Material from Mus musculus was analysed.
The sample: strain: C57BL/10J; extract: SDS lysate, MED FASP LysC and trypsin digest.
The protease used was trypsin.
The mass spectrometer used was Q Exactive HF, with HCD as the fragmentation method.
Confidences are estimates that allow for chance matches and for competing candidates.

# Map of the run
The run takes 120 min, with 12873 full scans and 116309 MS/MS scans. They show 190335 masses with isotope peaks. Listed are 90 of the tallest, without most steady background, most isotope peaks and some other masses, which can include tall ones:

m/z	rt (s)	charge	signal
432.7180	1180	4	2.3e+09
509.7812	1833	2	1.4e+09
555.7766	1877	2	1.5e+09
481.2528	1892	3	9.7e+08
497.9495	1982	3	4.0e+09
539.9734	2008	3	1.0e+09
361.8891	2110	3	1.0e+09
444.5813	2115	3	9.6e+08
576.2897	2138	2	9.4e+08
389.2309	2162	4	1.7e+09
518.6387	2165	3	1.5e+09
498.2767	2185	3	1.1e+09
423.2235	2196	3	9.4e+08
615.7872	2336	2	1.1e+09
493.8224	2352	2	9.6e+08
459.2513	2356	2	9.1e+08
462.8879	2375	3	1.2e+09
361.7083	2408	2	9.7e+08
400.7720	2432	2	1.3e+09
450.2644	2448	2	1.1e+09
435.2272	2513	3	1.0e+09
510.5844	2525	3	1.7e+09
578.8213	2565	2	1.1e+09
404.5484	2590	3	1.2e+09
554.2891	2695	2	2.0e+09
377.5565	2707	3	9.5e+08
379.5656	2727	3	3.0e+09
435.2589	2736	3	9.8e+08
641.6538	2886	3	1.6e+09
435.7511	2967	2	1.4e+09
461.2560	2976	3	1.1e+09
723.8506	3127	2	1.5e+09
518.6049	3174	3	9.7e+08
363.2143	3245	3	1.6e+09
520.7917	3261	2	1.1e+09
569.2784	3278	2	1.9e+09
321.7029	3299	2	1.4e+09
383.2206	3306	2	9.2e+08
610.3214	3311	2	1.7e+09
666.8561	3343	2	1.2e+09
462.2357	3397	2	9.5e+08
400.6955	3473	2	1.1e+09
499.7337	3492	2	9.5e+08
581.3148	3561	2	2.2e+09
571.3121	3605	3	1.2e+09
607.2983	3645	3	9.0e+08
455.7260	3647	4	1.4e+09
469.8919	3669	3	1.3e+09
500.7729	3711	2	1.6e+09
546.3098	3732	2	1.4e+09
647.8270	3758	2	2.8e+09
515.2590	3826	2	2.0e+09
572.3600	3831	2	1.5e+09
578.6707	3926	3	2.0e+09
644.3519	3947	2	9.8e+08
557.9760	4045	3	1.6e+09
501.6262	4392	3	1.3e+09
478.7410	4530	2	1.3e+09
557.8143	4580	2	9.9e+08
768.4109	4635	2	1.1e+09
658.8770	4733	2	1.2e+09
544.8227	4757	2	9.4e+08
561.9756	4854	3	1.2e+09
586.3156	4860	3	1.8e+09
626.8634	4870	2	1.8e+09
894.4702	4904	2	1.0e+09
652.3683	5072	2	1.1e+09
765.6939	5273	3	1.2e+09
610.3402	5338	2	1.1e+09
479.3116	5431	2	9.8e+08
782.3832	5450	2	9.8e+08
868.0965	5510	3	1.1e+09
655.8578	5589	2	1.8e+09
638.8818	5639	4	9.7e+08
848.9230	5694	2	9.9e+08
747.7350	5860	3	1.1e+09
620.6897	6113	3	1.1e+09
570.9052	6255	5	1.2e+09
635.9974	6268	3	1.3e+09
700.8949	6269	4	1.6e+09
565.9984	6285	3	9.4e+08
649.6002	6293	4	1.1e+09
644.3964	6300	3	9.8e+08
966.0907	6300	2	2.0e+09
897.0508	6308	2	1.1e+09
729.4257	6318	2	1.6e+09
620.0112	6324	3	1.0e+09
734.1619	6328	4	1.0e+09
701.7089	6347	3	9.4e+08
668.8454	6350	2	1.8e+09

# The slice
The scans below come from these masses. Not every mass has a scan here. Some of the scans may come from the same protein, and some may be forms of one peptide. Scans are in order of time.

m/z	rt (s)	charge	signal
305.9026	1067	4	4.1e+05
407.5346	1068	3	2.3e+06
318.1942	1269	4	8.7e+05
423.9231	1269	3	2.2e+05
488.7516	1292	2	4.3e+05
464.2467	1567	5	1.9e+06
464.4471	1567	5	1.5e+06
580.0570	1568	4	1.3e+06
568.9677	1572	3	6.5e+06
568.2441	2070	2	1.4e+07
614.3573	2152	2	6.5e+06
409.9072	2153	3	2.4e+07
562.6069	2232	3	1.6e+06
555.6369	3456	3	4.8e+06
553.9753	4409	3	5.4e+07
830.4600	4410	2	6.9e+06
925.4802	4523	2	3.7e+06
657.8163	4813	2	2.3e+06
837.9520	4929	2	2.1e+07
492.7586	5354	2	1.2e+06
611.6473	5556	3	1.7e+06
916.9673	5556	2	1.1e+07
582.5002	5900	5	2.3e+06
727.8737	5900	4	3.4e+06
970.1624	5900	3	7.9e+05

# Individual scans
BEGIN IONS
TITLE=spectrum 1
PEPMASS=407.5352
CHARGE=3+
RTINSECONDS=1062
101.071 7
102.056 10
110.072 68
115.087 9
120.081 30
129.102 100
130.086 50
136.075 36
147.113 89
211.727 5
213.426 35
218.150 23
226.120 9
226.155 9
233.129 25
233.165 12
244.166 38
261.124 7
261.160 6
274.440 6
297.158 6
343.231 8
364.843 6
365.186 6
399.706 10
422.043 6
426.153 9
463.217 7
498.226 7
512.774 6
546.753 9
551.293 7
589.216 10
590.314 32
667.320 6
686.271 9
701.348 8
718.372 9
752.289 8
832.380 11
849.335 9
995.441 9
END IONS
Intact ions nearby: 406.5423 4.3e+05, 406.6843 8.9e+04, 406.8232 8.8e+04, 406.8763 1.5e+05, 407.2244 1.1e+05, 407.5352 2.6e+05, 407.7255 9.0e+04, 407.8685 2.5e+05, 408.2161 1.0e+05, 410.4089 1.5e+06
Hits:
- KPYCNAHYPK | 0.99
Source protein: LIM and SH3 domain protein 1 (Lasp1, Q61792) (or a close relative)
Fragment assignments: 110.072 -> imm(H) | 129.102 -> y1-H2O | 130.086 -> y1-NH3 | 136.075 -> imm(Y) | 147.113 -> y1 | 226.155 -> b2 | 233.129 -> int PY-CO | 244.166 -> y2 | 261.124 -> int PY | 365.186 -> y6++ | 426.153 -> int CNAH | 498.226 -> y8++ | 546.753 -> y9++ | 686.271 -> int PYCNAH | 832.380 -> y7 | 995.441 -> y8

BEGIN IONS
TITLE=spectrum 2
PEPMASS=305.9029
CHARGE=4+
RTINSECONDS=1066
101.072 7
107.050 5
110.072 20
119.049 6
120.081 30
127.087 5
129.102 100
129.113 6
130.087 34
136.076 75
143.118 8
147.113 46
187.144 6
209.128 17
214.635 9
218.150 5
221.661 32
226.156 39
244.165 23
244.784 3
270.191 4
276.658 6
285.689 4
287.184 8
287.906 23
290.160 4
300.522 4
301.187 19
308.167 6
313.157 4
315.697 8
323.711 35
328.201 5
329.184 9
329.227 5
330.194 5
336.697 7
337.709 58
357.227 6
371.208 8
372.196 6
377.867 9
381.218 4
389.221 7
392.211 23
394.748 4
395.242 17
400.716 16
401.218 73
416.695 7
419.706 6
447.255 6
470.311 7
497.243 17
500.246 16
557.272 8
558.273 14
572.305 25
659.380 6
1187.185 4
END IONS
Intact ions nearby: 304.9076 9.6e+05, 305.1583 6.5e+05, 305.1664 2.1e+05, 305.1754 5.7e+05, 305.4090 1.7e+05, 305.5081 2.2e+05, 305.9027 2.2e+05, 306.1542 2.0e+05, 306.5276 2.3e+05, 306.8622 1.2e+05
Same neutral mass as scan 1, at another charge and at about the same time. The peaks in common include that scan's b2, y1 and y2.
Hits:
- KPYCNAHYPK | 0.98
Source protein: LIM and SH3 domain protein 1 (Lasp1, Q61792) (or a close relative)
Fragment assignments: 110.072 -> imm(H) | 129.102 -> y1-H2O | 130.087 -> y1-NH3 | 136.076 -> imm(Y) | 147.113 -> y1 | 209.128 -> b2-NH3 | 226.156 -> b2 | 244.165 -> y2 | 308.167 -> y5++ | 371.208 -> b3-H2O | 372.196 -> b3-NH3 | 389.221 -> b3 | 416.695 -> y7++

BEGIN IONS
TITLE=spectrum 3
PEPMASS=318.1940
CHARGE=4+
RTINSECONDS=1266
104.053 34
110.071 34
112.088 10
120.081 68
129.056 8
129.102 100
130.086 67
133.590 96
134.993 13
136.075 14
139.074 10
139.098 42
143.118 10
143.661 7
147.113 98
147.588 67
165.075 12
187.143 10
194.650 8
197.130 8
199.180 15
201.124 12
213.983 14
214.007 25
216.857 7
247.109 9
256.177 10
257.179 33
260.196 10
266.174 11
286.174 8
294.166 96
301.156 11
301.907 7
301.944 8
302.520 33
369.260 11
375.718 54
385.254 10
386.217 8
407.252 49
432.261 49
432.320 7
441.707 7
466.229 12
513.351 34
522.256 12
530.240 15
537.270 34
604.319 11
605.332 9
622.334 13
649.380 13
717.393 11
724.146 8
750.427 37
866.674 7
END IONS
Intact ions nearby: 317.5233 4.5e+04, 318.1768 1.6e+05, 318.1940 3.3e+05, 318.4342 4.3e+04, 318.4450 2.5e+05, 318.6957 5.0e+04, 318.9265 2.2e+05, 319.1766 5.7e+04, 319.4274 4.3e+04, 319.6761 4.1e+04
Hits:
- RHLLTQRAFK | 0.99
Source protein: Pre-mRNA-processing-splicing factor 8 (Prpf8, Q99PV0)
Fragment assignments: 110.071 -> imm(H) | 112.088 -> imm(R-NH3) | 120.081 -> imm(F) | 129.102 -> y1-H2O | 130.086 -> y1-NH3 | 139.074 -> b2-NH3++ | 147.113 -> y1 | 147.588 -> b2++ | 266.174 -> a2 | 294.166 -> b2 | 302.520 -> b7+++ | 375.718 -> y6++ | 386.217 -> int TQR | 407.252 -> b3 | 432.261 -> y7++ | 649.380 -> y5 | 750.427 -> y6

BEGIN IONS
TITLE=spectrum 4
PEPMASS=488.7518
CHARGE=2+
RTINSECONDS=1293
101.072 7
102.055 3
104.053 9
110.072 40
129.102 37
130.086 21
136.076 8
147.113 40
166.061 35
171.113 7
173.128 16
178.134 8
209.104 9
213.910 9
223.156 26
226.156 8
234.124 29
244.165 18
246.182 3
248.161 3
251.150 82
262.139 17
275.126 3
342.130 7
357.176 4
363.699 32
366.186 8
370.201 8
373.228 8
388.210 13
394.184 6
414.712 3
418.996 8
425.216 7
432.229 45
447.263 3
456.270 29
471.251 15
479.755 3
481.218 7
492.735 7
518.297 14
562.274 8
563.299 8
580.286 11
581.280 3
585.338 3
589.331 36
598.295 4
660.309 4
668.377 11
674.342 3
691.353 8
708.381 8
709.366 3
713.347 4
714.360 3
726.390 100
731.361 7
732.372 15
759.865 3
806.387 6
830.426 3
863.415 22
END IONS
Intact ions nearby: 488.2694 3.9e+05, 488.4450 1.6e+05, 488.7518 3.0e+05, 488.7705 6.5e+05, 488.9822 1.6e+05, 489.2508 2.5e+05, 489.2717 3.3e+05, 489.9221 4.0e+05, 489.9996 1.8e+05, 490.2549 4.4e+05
Hits:
- LGDQSVETK | 0.90
Source protein: m-AAA protease-interacting protein 1, mitochondrial (Maip1, Q8BHE8)
Fragment assignments: 101.072 -> imm(Q) | 102.055 -> imm(E) | 129.102 -> y1-H2O | 130.086 -> y1-NH3 | 147.113 -> y1 | 171.113 -> b2 | 248.161 -> y2 | 563.299 -> y5 | 674.342 -> y6-NH3 | 691.353 -> y6 | 806.387 -> y7 | 863.415 -> y8

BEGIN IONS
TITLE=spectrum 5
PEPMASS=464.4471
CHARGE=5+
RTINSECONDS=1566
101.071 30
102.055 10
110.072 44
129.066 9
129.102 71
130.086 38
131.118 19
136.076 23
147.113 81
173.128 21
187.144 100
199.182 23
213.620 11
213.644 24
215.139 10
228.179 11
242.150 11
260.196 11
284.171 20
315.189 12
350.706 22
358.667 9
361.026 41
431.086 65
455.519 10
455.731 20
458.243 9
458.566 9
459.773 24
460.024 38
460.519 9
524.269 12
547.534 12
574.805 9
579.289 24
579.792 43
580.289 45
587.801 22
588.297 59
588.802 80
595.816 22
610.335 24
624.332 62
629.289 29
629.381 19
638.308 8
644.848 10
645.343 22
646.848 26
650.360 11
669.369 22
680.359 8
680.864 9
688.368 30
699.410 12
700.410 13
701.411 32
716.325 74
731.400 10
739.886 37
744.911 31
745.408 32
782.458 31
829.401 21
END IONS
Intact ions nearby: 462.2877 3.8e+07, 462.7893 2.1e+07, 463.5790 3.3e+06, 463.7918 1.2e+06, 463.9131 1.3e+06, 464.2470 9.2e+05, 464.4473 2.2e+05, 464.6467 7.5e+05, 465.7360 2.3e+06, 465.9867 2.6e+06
Hits:
- IQQRGQGAPAREPVISSEEHK picked at isotope +1 | 0.90
Source protein: Cilia- and flagella-associated protein 298 (Cfap298, Q8BL95)
Fragment assignments: 101.071 -> imm(Q) | 102.055 -> imm(E) | 110.072 -> imm(H) | 129.102 -> y1-H2O | 130.086 -> y1-NH3 | 147.113 -> y1 | 242.150 -> b2 | 284.171 -> y2 | 358.667 -> y6++ | 455.731 -> y8-H2O++ | 629.289 -> y5 | 646.848 -> b12++ | 650.360 -> int PAREPV | 716.325 -> y6 | 739.886 -> y13++ | 744.911 -> b14++ | 745.408 -> b14++ isotope | 829.401 -> y7

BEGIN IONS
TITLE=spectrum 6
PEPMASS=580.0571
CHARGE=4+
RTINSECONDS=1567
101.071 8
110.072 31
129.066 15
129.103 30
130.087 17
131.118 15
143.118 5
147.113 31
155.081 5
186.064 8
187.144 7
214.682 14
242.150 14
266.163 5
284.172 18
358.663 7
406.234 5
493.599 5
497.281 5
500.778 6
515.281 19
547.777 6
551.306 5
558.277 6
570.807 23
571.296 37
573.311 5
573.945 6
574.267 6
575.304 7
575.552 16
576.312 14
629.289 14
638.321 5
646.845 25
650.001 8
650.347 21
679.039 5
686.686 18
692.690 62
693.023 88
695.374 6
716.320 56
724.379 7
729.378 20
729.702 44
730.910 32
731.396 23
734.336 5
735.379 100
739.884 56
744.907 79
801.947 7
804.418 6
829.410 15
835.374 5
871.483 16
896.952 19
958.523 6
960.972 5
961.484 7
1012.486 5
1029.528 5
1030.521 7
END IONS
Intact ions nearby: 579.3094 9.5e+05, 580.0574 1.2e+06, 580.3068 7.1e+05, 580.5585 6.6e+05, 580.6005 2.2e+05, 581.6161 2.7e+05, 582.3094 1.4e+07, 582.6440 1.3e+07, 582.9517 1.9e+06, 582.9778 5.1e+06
Hits:
- IQQRGQGAPAREPVISSEEHK | 0.99
Source protein: Cilia- and flagella-associated protein 298 (Cfap298, Q8BL95)
Fragment assignments: 101.071 -> imm(Q) | 110.072 -> imm(H) | 129.066 -> int GA | 129.103 -> y1-H2O | 130.087 -> y1-NH3 | 147.113 -> y1 | 242.150 -> b2 | 266.163 -> y2-H2O | 284.172 -> y2 | 358.663 -> y6++ | 493.599 -> y13+++ | 573.311 -> b11-H2O++ | 575.552 -> p-H2O++++ | 629.289 -> y5 | 646.845 -> b12++ | 650.001 -> y18+++ | 692.690 -> y19+++ | 693.023 -> y19+++ isotope | 695.374 -> b13++ | 716.320 -> y6 | 724.379 -> b20+++ | 735.379 -> y20+++ | 739.884 -> y13++ | 744.907 -> b14++ | 829.410 -> y7 | 1029.528 -> y19-H2O++

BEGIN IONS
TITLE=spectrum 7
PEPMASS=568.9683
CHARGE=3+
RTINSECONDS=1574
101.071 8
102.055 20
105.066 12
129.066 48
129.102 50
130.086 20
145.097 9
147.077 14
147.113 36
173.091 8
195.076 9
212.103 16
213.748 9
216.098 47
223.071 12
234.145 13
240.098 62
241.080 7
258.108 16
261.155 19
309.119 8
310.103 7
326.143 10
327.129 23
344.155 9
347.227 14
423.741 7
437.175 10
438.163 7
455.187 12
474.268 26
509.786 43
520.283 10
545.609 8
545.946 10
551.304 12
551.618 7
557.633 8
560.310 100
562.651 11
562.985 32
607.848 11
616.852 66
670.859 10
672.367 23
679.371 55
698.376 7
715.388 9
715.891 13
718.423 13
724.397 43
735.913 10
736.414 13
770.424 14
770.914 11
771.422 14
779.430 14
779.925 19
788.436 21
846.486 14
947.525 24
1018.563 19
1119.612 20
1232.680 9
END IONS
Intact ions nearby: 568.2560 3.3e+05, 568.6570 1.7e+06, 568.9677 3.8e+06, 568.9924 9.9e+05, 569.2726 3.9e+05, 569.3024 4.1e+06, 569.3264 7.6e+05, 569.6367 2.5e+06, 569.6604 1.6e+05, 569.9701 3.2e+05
Hits:
- EQSQLTATQTRTVNK | 0.99
Source protein: Pre-mRNA-processing-splicing factor 8 (Prpf8, Q99PV0)
Fragment assignments: 101.071 -> imm(Q) | 102.055 -> a1 | 129.102 -> y1-H2O | 130.086 -> y1-NH3 | 145.097 -> int TA-CO | 147.113 -> y1 | 173.091 -> int TA | 216.098 -> int QS | 240.098 -> b2-H2O | 241.080 -> b2-NH3 | 258.108 -> b2 | 261.155 -> y2 | 327.129 -> b3-H2O | 344.155 -> int QSQ | 423.741 -> y7++ | 455.187 -> b4-H2O | 474.268 -> y8++ | 509.786 -> y9++ | 551.304 -> y10-H2O++ | 560.310 -> y10++ | 607.848 -> y11-H2O++ | 616.852 -> y11++ | 672.367 -> y12-NH3++ | 715.388 -> y13-H2O++ | 715.891 -> y13-NH3++ | 718.423 -> y6 | 724.397 -> y13++ | 779.430 -> y14-H2O++ | 779.925 -> y14-H2O++ isotope | 788.436 -> y14++ | 846.486 -> y7 | 947.525 -> y8 | 1018.563 -> y9 | 1119.612 -> y10

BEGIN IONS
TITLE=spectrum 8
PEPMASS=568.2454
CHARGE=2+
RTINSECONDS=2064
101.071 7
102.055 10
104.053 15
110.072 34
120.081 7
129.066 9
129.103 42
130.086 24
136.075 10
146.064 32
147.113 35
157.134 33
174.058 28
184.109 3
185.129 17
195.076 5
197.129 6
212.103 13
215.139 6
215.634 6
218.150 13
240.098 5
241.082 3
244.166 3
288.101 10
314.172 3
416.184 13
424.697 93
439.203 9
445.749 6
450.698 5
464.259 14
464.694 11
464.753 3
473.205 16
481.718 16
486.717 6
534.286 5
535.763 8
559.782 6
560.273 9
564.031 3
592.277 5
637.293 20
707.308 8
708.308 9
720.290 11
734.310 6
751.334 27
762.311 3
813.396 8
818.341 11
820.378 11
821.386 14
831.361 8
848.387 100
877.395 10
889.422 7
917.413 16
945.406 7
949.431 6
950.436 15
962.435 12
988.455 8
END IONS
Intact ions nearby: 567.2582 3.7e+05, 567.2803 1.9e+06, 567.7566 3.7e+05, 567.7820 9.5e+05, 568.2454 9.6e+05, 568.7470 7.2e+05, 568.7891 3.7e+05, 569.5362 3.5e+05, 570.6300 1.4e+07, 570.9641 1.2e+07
Hits:
- (+42.01)-MNPNCARCGK | 0.99
Source protein: LIM and SH3 domain protein 1 (Lasp1, Q61792)
Fragment assignments: 104.053 -> imm(M) | 129.103 -> y1-H2O | 130.086 -> y1-NH3 | 146.064 -> a1 | 147.113 -> y1 | 174.058 -> b1 | 184.109 -> int NP-CO | 212.103 -> int NP | 288.101 -> b2 | 416.184 -> y8-NH3++ | 424.697 -> y8++ | 473.205 -> y9-NH3++ | 481.718 -> y9++ | 534.286 -> y5 | 637.293 -> y6 | 734.310 -> y7-NH3 | 751.334 -> y7 | 831.361 -> y8-NH3 | 848.387 -> y8 | 945.406 -> y9-NH3 | 962.435 -> y9

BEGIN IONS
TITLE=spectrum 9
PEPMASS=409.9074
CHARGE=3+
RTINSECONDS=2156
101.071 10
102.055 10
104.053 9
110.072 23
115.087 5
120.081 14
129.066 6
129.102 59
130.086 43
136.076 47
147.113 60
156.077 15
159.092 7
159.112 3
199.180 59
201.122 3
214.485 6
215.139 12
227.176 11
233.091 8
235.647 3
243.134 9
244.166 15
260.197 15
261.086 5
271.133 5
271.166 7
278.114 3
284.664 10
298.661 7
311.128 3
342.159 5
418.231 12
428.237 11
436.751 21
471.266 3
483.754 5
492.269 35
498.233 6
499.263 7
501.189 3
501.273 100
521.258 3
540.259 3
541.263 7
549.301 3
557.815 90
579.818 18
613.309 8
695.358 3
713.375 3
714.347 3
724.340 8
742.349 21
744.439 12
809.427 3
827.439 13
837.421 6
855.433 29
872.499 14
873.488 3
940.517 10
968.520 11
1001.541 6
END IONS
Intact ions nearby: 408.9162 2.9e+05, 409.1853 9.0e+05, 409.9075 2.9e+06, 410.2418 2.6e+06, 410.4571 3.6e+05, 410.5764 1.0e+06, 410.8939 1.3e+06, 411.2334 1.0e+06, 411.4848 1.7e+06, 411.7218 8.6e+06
Hits:
- LLEQERAQIK | 0.99
Source protein: Coiled-coil domain-containing protein 127 (Ccdc127, Q3TC33)
Fragment assignments: 101.071 -> imm(Q) | 102.055 -> imm(E) | 129.102 -> y1-H2O | 130.086 -> y1-NH3 | 147.113 -> y1 | 199.180 -> a2 | 215.139 -> int LE-CO | 227.176 -> b2 | 243.134 -> int LE | 260.197 -> y2 | 428.237 -> y7-NH3++ | 436.751 -> y7++ | 492.269 -> y8-H2O++ | 501.273 -> y8++ | 549.301 -> y9-NH3++ | 557.815 -> y9++ | 744.439 -> y6 | 872.499 -> y7 | 940.517 -> a8 | 968.520 -> b8 | 1001.541 -> y8

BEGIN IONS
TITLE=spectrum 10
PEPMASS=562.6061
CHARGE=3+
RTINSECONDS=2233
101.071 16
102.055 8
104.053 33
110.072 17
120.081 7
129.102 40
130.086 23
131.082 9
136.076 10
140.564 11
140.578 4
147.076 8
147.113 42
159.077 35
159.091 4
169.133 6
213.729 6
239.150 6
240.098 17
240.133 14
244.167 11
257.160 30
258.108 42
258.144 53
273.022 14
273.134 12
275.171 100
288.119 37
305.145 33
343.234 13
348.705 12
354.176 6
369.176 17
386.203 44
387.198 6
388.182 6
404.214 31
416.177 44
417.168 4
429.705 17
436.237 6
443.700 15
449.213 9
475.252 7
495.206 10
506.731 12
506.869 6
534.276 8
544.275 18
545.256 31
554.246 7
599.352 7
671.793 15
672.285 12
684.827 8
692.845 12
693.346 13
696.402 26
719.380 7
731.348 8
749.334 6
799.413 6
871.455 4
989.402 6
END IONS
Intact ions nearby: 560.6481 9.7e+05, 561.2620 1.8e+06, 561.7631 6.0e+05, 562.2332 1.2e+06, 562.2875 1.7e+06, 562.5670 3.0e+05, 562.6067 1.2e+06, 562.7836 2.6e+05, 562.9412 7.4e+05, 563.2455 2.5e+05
Hits:
- NWYREHCPAGQPVK picked at isotope +1 | 0.99
Source protein: Pre-mRNA-processing-splicing factor 8 (Prpf8, Q99PV0)
Fragment assignments: 101.071 -> imm(Q) | 102.055 -> imm(E) | 110.072 -> imm(H) | 129.102 -> y1-H2O | 130.086 -> y1-NH3 | 136.076 -> imm(Y) | 147.113 -> y1 | 159.091 -> imm(W) | 273.134 -> a2 | 343.234 -> y3 | 348.705 -> y7++ | 354.176 -> int PAGQ | 443.700 -> b6++ | 449.213 -> int YRE | 495.206 -> b7++ | 599.352 -> y6 | 671.793 -> b11++ | 692.845 -> y12++ | 693.346 -> y12++ isotope | 696.402 -> y7 | 749.334 -> b5 | 799.413 -> y8 | 989.402 -> b7

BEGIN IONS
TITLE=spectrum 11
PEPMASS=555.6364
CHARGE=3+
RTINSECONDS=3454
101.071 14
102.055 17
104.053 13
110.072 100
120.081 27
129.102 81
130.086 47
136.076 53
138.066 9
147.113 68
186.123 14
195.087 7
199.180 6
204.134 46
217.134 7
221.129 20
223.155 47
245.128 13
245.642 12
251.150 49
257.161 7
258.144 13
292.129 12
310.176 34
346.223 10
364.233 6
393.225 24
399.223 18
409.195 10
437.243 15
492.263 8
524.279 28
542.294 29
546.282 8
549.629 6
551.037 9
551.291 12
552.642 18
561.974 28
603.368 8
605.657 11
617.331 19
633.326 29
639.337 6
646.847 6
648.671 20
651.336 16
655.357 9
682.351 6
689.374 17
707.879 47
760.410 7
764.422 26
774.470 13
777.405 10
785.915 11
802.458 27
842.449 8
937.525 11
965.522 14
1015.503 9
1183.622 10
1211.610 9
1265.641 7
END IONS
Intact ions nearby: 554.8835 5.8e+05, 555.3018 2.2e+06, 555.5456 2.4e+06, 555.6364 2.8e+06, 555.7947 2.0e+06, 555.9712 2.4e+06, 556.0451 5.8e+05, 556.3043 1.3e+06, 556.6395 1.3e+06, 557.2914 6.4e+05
Hits:
- HLIYYRFNTGPVGK | 0.90
Source protein: Pre-mRNA-processing-splicing factor 8 (Prpf8, Q99PV0)
Fragment assignments: 110.072 -> imm(H) | 120.081 -> imm(F) | 129.102 -> y1-H2O | 130.086 -> y1-NH3 | 136.076 -> imm(Y) | 147.113 -> y1 | 186.123 -> y2-H2O | 204.134 -> y2 | 223.155 -> a2 | 251.150 -> b2 | 346.223 -> b3-H2O | 364.233 -> b3 | 549.629 -> p-H2O+++ | 633.326 -> b10++ | 651.336 -> y11++ | 707.879 -> y12++ | 764.422 -> y13++ | 1265.641 -> b10

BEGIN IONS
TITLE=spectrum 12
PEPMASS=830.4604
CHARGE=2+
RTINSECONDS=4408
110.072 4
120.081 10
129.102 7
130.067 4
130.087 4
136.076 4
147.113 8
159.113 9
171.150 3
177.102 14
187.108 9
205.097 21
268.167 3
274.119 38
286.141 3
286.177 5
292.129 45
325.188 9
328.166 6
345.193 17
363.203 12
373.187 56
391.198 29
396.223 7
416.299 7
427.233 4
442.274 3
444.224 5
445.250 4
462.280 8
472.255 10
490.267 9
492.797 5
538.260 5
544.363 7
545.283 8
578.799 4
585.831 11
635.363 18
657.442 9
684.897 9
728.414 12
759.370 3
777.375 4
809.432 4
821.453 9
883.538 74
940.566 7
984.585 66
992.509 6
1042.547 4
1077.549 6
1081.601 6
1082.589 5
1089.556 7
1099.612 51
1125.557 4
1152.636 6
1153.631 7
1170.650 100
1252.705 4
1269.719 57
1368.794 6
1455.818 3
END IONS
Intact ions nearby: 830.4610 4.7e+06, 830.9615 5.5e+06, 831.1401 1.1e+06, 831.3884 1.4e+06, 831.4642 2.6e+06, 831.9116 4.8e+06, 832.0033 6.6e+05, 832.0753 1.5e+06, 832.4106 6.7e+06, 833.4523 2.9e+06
Hits:
- GFSVVADTPELQRIK | 0.99
Source protein: LIM and SH3 domain protein 1 (Lasp1, Q61792)
Fragment assignments: 120.081 -> imm(F) | 129.102 -> y1-H2O | 130.087 -> y1-NH3 | 147.113 -> y1 | 159.113 -> int SV-CO | 177.102 -> a2 | 187.108 -> int SV | 205.097 -> b2 | 268.167 -> int SVV-H2O | 274.119 -> b3-H2O | 286.141 -> int VAD | 286.177 -> int SVV | 292.129 -> b3 | 363.203 -> a4 | 373.187 -> b4-H2O | 391.198 -> b4 | 416.299 -> y3 | 442.274 -> y7++ | 472.255 -> b5-H2O | 490.267 -> b5 | 492.797 -> y8++ | 544.363 -> y4 | 585.831 -> y10++ | 635.363 -> y11++ | 657.442 -> y5 | 684.897 -> y12++ | 728.414 -> y13++ | 759.370 -> b8-H2O | 777.375 -> b8 | 821.453 -> p-H2O++ | 883.538 -> y7 | 984.585 -> y8 | 1081.601 -> y9-H2O | 1082.589 -> y9-NH3 | 1099.612 -> y9 | 1152.636 -> y10-H2O | 1153.631 -> y10-NH3 | 1170.650 -> y10 | 1269.719 -> y11 | 1368.794 -> y12 | 1455.818 -> y13

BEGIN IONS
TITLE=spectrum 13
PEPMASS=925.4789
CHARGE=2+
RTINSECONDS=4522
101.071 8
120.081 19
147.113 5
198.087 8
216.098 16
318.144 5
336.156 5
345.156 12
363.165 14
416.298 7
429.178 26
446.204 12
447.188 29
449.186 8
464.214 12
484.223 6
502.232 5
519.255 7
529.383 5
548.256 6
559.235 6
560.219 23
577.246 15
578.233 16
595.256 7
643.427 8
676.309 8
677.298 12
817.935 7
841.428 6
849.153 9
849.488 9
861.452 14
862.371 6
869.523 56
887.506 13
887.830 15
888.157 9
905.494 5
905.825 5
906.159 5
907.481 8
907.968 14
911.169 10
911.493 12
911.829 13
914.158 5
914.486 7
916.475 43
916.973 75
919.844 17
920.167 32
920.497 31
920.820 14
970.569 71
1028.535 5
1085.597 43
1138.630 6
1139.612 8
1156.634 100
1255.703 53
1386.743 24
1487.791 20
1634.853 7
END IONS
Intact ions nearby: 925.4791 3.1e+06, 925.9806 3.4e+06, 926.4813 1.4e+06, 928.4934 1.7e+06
Hits:
- QSFTMVADTPENLRLK | 0.99
Source protein: LIM and SH3 domain protein 1 (Lasp1, Q61792)
Fragment assignments: 101.071 -> a1 | 120.081 -> imm(F) | 147.113 -> y1 | 198.087 -> b2-H2O | 216.098 -> b2 | 318.144 -> int SFT-H2O | 336.156 -> int SFT | 345.156 -> b3-H2O | 363.165 -> b3 | 416.298 -> y3 | 446.204 -> b4-H2O | 447.188 -> b4-NH3 | 464.214 -> b4 | 529.383 -> y4 | 577.246 -> b5-H2O | 578.233 -> b5-NH3 | 595.256 -> b5 | 643.427 -> y5 | 676.309 -> b6-H2O | 677.298 -> b6-NH3 | 817.935 -> y14++ | 861.452 -> y15++ | 862.371 -> b8-H2O | 869.523 -> y7 | 916.475 -> p-H2O++ | 916.973 -> p-NH3++ | 970.569 -> y8 | 1085.597 -> y9 | 1138.630 -> y10-H2O | 1139.612 -> y10-NH3 | 1156.634 -> y10 | 1255.703 -> y11 | 1386.743 -> y12 | 1487.791 -> y13 | 1634.853 -> y14

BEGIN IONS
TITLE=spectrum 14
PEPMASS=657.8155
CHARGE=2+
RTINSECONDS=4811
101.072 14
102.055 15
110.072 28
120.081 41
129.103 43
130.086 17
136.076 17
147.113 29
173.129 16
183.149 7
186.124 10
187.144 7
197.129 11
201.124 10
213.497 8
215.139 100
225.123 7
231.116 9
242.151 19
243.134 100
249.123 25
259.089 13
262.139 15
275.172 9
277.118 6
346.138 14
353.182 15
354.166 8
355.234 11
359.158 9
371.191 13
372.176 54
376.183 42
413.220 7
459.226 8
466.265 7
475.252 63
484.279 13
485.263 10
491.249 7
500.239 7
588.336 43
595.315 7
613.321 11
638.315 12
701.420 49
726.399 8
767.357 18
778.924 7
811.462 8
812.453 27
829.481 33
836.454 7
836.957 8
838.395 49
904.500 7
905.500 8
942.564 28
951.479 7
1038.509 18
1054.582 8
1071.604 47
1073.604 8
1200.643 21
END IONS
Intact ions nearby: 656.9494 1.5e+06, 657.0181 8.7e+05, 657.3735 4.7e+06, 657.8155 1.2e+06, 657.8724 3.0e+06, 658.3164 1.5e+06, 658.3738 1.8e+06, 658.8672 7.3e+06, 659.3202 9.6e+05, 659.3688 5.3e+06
Hits:
- EFSIAEFSEGAK | 0.99
Source protein: m-AAA protease-interacting protein 1, mitochondrial (Maip1, Q8BHE8)
Fragment assignments: 102.055 -> a1 | 120.081 -> imm(F) | 129.103 -> y1-H2O | 130.086 -> y1-NH3 | 147.113 -> y1 | 201.124 -> y2-NH3 | 249.123 -> a2 | 275.172 -> y3 | 277.118 -> b2 | 346.138 -> b3-H2O | 459.226 -> b4-H2O | 491.249 -> y5 | 638.315 -> y6 | 767.357 -> y7 | 838.395 -> y8 | 951.479 -> y9 | 1038.509 -> y10
Probable second peptide in the scan: IEELQLIVNDK (2+, m/z 657.37): 243.134 -> b2 | 262.139 -> y2 | 372.176 -> b3 | 376.183 -> y3 | 475.252 -> y4 | 485.263 -> b4 | 588.336 -> y5 | 613.321 -> b5 | 701.420 -> y6 | 726.399 -> b6 | 829.481 -> y7 | 942.564 -> y8 | 1071.604 -> y9 | 1200.643 -> y10

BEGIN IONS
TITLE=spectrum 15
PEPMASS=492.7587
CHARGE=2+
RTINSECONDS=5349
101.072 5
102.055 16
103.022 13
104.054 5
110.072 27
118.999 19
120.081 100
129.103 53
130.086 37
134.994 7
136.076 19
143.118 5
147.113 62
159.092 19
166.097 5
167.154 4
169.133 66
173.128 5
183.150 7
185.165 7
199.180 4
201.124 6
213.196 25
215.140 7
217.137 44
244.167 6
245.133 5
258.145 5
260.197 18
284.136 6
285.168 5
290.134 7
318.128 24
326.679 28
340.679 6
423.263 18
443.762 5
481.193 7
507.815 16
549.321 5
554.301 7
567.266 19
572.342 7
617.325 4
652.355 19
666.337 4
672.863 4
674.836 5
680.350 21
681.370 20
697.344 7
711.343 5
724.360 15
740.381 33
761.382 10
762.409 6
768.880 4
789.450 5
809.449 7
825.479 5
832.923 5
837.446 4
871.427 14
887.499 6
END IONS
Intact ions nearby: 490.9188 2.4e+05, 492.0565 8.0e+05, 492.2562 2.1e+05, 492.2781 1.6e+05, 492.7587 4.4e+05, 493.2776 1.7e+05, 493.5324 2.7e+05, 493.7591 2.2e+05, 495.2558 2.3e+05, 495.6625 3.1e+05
Hits:
- LMWMYLK | 0.99
Source protein: Coiled-coil domain-containing protein 127 (Ccdc127, Q3TC33)
Fragment assignments: 104.054 -> imm(M) | 129.103 -> y1-H2O | 130.086 -> y1-NH3 | 136.076 -> imm(Y) | 147.113 -> y1 | 159.092 -> imm(W) | 217.137 -> a2 | 245.133 -> b2 | 260.197 -> y2 | 423.263 -> y3 | 481.193 -> int WMY | 554.301 -> y4 | 740.381 -> y5 | 871.427 -> y6

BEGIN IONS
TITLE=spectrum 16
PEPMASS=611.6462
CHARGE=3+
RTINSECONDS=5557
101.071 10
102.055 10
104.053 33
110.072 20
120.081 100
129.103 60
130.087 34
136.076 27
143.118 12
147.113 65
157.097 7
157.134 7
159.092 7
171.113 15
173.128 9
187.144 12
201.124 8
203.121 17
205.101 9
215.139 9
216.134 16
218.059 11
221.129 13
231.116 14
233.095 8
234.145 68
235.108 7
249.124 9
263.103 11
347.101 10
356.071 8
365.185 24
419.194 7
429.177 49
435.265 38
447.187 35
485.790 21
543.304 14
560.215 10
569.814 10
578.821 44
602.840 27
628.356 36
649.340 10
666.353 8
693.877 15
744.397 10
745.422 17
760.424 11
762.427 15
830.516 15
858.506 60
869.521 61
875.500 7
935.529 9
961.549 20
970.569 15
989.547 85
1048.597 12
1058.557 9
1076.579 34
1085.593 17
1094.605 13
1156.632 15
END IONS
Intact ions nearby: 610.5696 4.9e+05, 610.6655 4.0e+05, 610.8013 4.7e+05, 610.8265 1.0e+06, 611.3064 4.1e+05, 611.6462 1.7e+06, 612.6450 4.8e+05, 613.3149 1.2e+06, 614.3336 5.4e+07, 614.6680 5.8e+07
Against scan 13, this peptide measures about 17.03 Da lighter. Shared peaks include that scan's y1, y7, y8, y9 and y10. Shifted by that mass: scan 13's b4 to 447.187.
Hits:
- (-17.03)-QSFTMVADTPENLRLK | 0.99
Source protein: LIM and SH3 domain protein 1 (Lasp1, Q61792)
Fragment assignments: 101.071 -> imm(Q) | 102.055 -> imm(E) | 104.053 -> imm(M) | 120.081 -> imm(F) | 129.103 -> y1-H2O | 130.087 -> y1-NH3 | 143.118 -> int VA-CO | 147.113 -> y1 | 171.113 -> int VA | 203.121 -> int MV-CO | 205.101 -> int TM-CO | 221.129 -> int FT-CO | 231.116 -> int MV | 233.095 -> int TM | 235.108 -> int SF | 249.124 -> int FT | 419.194 -> a4 | 429.177 -> b4-H2O | 435.265 -> y7++ | 447.187 -> b4 | 485.790 -> y8++ | 543.304 -> y9++ | 560.215 -> b5-H2O | 569.814 -> y10-H2O++ | 578.821 -> y10++ | 628.356 -> y11++ | 693.877 -> y12++ | 744.397 -> y13++ | 869.521 -> y7 | 970.569 -> y8 | 1085.593 -> y9 | 1156.632 -> y10

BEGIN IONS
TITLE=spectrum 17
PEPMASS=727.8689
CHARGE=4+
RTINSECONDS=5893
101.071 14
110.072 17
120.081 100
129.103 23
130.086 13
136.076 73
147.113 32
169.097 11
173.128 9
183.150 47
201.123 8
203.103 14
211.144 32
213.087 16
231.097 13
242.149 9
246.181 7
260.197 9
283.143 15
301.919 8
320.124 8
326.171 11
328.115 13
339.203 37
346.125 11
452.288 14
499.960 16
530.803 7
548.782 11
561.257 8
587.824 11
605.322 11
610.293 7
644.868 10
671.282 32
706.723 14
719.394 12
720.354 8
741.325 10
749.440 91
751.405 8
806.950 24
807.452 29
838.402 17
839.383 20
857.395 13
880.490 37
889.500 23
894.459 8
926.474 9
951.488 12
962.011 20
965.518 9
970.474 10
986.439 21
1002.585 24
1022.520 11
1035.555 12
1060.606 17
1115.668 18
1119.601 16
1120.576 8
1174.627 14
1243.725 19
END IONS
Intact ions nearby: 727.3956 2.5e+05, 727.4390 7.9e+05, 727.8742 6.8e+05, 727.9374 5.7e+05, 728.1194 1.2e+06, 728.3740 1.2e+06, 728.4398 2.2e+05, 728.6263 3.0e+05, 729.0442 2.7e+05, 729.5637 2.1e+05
Hits:
- TEDPDLPAFYFDPLINPISHRHSVK | 0.90
Source protein: Pre-mRNA-processing-splicing factor 8 (Prpf8, Q99PV0)
Fragment assignments: 110.072 -> imm(H) | 120.081 -> imm(F) | 129.103 -> y1-H2O | 130.086 -> y1-NH3 | 136.076 -> imm(Y) | 147.113 -> y1 | 169.097 -> int PA | 173.128 -> int IS-CO | 183.150 -> int LP-CO | 201.123 -> int IS | 203.103 -> a2 | 211.144 -> int LP | 213.087 -> b2-H2O | 231.097 -> b2 | 246.181 -> y2 | 326.171 -> int PDL | 328.115 -> b3-H2O | 346.125 -> b3 | 499.960 -> y13+++ | 530.803 -> y9++ | 587.824 -> y10++ | 671.282 -> b6 | 741.325 -> int PAFYFD | 749.440 -> y13++ | 806.950 -> y14++ | 807.452 -> y14++ isotope | 839.383 -> b8 | 880.490 -> y15++ | 962.011 -> y16++ | 986.439 -> b9 | 1035.555 -> y17++ | 1060.606 -> y9 | 1119.601 -> y19++ | 1174.627 -> y10

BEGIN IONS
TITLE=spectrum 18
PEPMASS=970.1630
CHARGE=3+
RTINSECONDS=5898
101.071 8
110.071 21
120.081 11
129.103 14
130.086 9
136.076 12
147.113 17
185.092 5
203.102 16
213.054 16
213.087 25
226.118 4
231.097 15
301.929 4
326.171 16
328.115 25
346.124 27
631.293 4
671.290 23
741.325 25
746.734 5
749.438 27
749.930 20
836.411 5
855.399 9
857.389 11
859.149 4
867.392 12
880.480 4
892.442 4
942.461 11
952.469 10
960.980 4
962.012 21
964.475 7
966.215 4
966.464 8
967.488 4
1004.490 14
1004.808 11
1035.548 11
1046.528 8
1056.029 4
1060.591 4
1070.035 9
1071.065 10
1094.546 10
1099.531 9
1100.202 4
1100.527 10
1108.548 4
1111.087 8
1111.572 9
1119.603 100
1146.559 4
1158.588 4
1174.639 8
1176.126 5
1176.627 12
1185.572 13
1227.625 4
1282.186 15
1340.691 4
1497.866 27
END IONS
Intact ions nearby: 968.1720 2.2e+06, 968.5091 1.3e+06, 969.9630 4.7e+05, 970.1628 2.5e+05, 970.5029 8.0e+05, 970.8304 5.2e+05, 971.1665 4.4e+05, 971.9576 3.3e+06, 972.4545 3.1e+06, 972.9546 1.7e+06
Same neutral mass as scan 17, at another charge and at about the same time. The peaks in common include that scan's y1, y9, y10, y13++, y15++, y16++, y17++ and y19++.
Hits:
- TEDPDLPAFYFDPLINPISHRHSVK | 0.99
Source protein: Pre-mRNA-processing-splicing factor 8 (Prpf8, Q99PV0)
Fragment assignments: 110.071 -> imm(H) | 120.081 -> imm(F) | 129.103 -> y1-H2O | 130.086 -> y1-NH3 | 136.076 -> imm(Y) | 147.113 -> y1 | 203.102 -> a2 | 213.087 -> b2-H2O | 231.097 -> b2 | 326.171 -> int PDL | 328.115 -> b3-H2O | 346.124 -> b3 | 671.290 -> b6 | 741.325 -> int PAFYFD | 749.438 -> y13++ | 880.480 -> y15++ | 962.012 -> y16++ | 964.475 -> p-NH3+++ | 1035.548 -> y17++ | 1060.591 -> y9 | 1071.065 -> y18++ | 1111.087 -> y19-NH3++ | 1119.603 -> y19++ | 1174.639 -> y10 | 1176.126 -> y20++ | 1176.627 -> y20++ isotope | 1282.186 -> y22++ | 1497.866 -> y13

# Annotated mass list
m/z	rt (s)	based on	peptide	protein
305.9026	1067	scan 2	KPYCNAHYPK	Lasp1 (or a close relative)
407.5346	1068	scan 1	KPYCNAHYPK	Lasp1 (or a close relative)
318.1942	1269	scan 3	RHLLTQRAFK	Prpf8
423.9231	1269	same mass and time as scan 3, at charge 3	RHLLTQRAFK	Prpf8
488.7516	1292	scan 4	LGDQSVETK	Maip1
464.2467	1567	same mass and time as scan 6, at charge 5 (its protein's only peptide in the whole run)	IQQRGQGAPAREPVISSEEHK	Cfap298 (rests on one peptide)
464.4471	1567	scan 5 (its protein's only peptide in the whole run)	IQQRGQGAPAREPVISSEEHK picked at isotope +1	Cfap298 (rests on one peptide)
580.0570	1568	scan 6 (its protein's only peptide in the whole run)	IQQRGQGAPAREPVISSEEHK	Cfap298 (rests on one peptide)
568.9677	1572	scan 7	EQSQLTATQTRTVNK	Prpf8
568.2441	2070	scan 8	(+42.01)-MNPNCARCGK	Lasp1
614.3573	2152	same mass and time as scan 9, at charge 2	LLEQERAQIK	Ccdc127
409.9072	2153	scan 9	LLEQERAQIK	Ccdc127
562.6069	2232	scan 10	NWYREHCPAGQPVK picked at isotope +1	Prpf8
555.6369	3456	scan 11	HLIYYRFNTGPVGK	Prpf8
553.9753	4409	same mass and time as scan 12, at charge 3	GFSVVADTPELQRIK	Lasp1
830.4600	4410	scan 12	GFSVVADTPELQRIK	Lasp1
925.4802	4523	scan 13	QSFTMVADTPENLRLK	Lasp1
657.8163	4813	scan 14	EFSIAEFSEGAK	Maip1
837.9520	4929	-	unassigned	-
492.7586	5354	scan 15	LMWMYLK	Ccdc127
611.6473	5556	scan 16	(-17.03)-QSFTMVADTPENLRLK	Lasp1
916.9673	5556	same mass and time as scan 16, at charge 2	(-17.03)-QSFTMVADTPENLRLK	Lasp1
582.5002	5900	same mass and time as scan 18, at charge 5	TEDPDLPAFYFDPLINPISHRHSVK	Prpf8
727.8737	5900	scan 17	TEDPDLPAFYFDPLINPISHRHSVK	Prpf8
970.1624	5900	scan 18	TEDPDLPAFYFDPLINPISHRHSVK	Prpf8

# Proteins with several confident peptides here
- Scans 1, 2, 8, 12, 13 and 16: 4 peptides of LIM and SH3 domain protein 1 (Lasp1, Q61792). These scans cover residues 1-10, 50-75 and 97-111 of its 263 residues. 1 of the peptides could also come from a close relative.
- Scans 3, 7, 10, 11, 17 and 18: 5 peptides of Pre-mRNA-processing-splicing factor 8 (Prpf8, Q99PV0). These scans cover residues 342-366, 429-442, 610-623, 883-892 and 2035-2049 of its 2335 residues.
- Scans 4 and 14: 2 peptides of m-AAA protease-interacting protein 1, mitochondrial (Maip1, Q8BHE8). These scans cover residues 138-149 and 250-258 of its 291 residues.
- Scans 9 and 15: 2 peptides of Coiled-coil domain-containing protein 127 (Ccdc127, Q3TC33). These scans cover residues 119-128 and 233-239 of its 260 residues.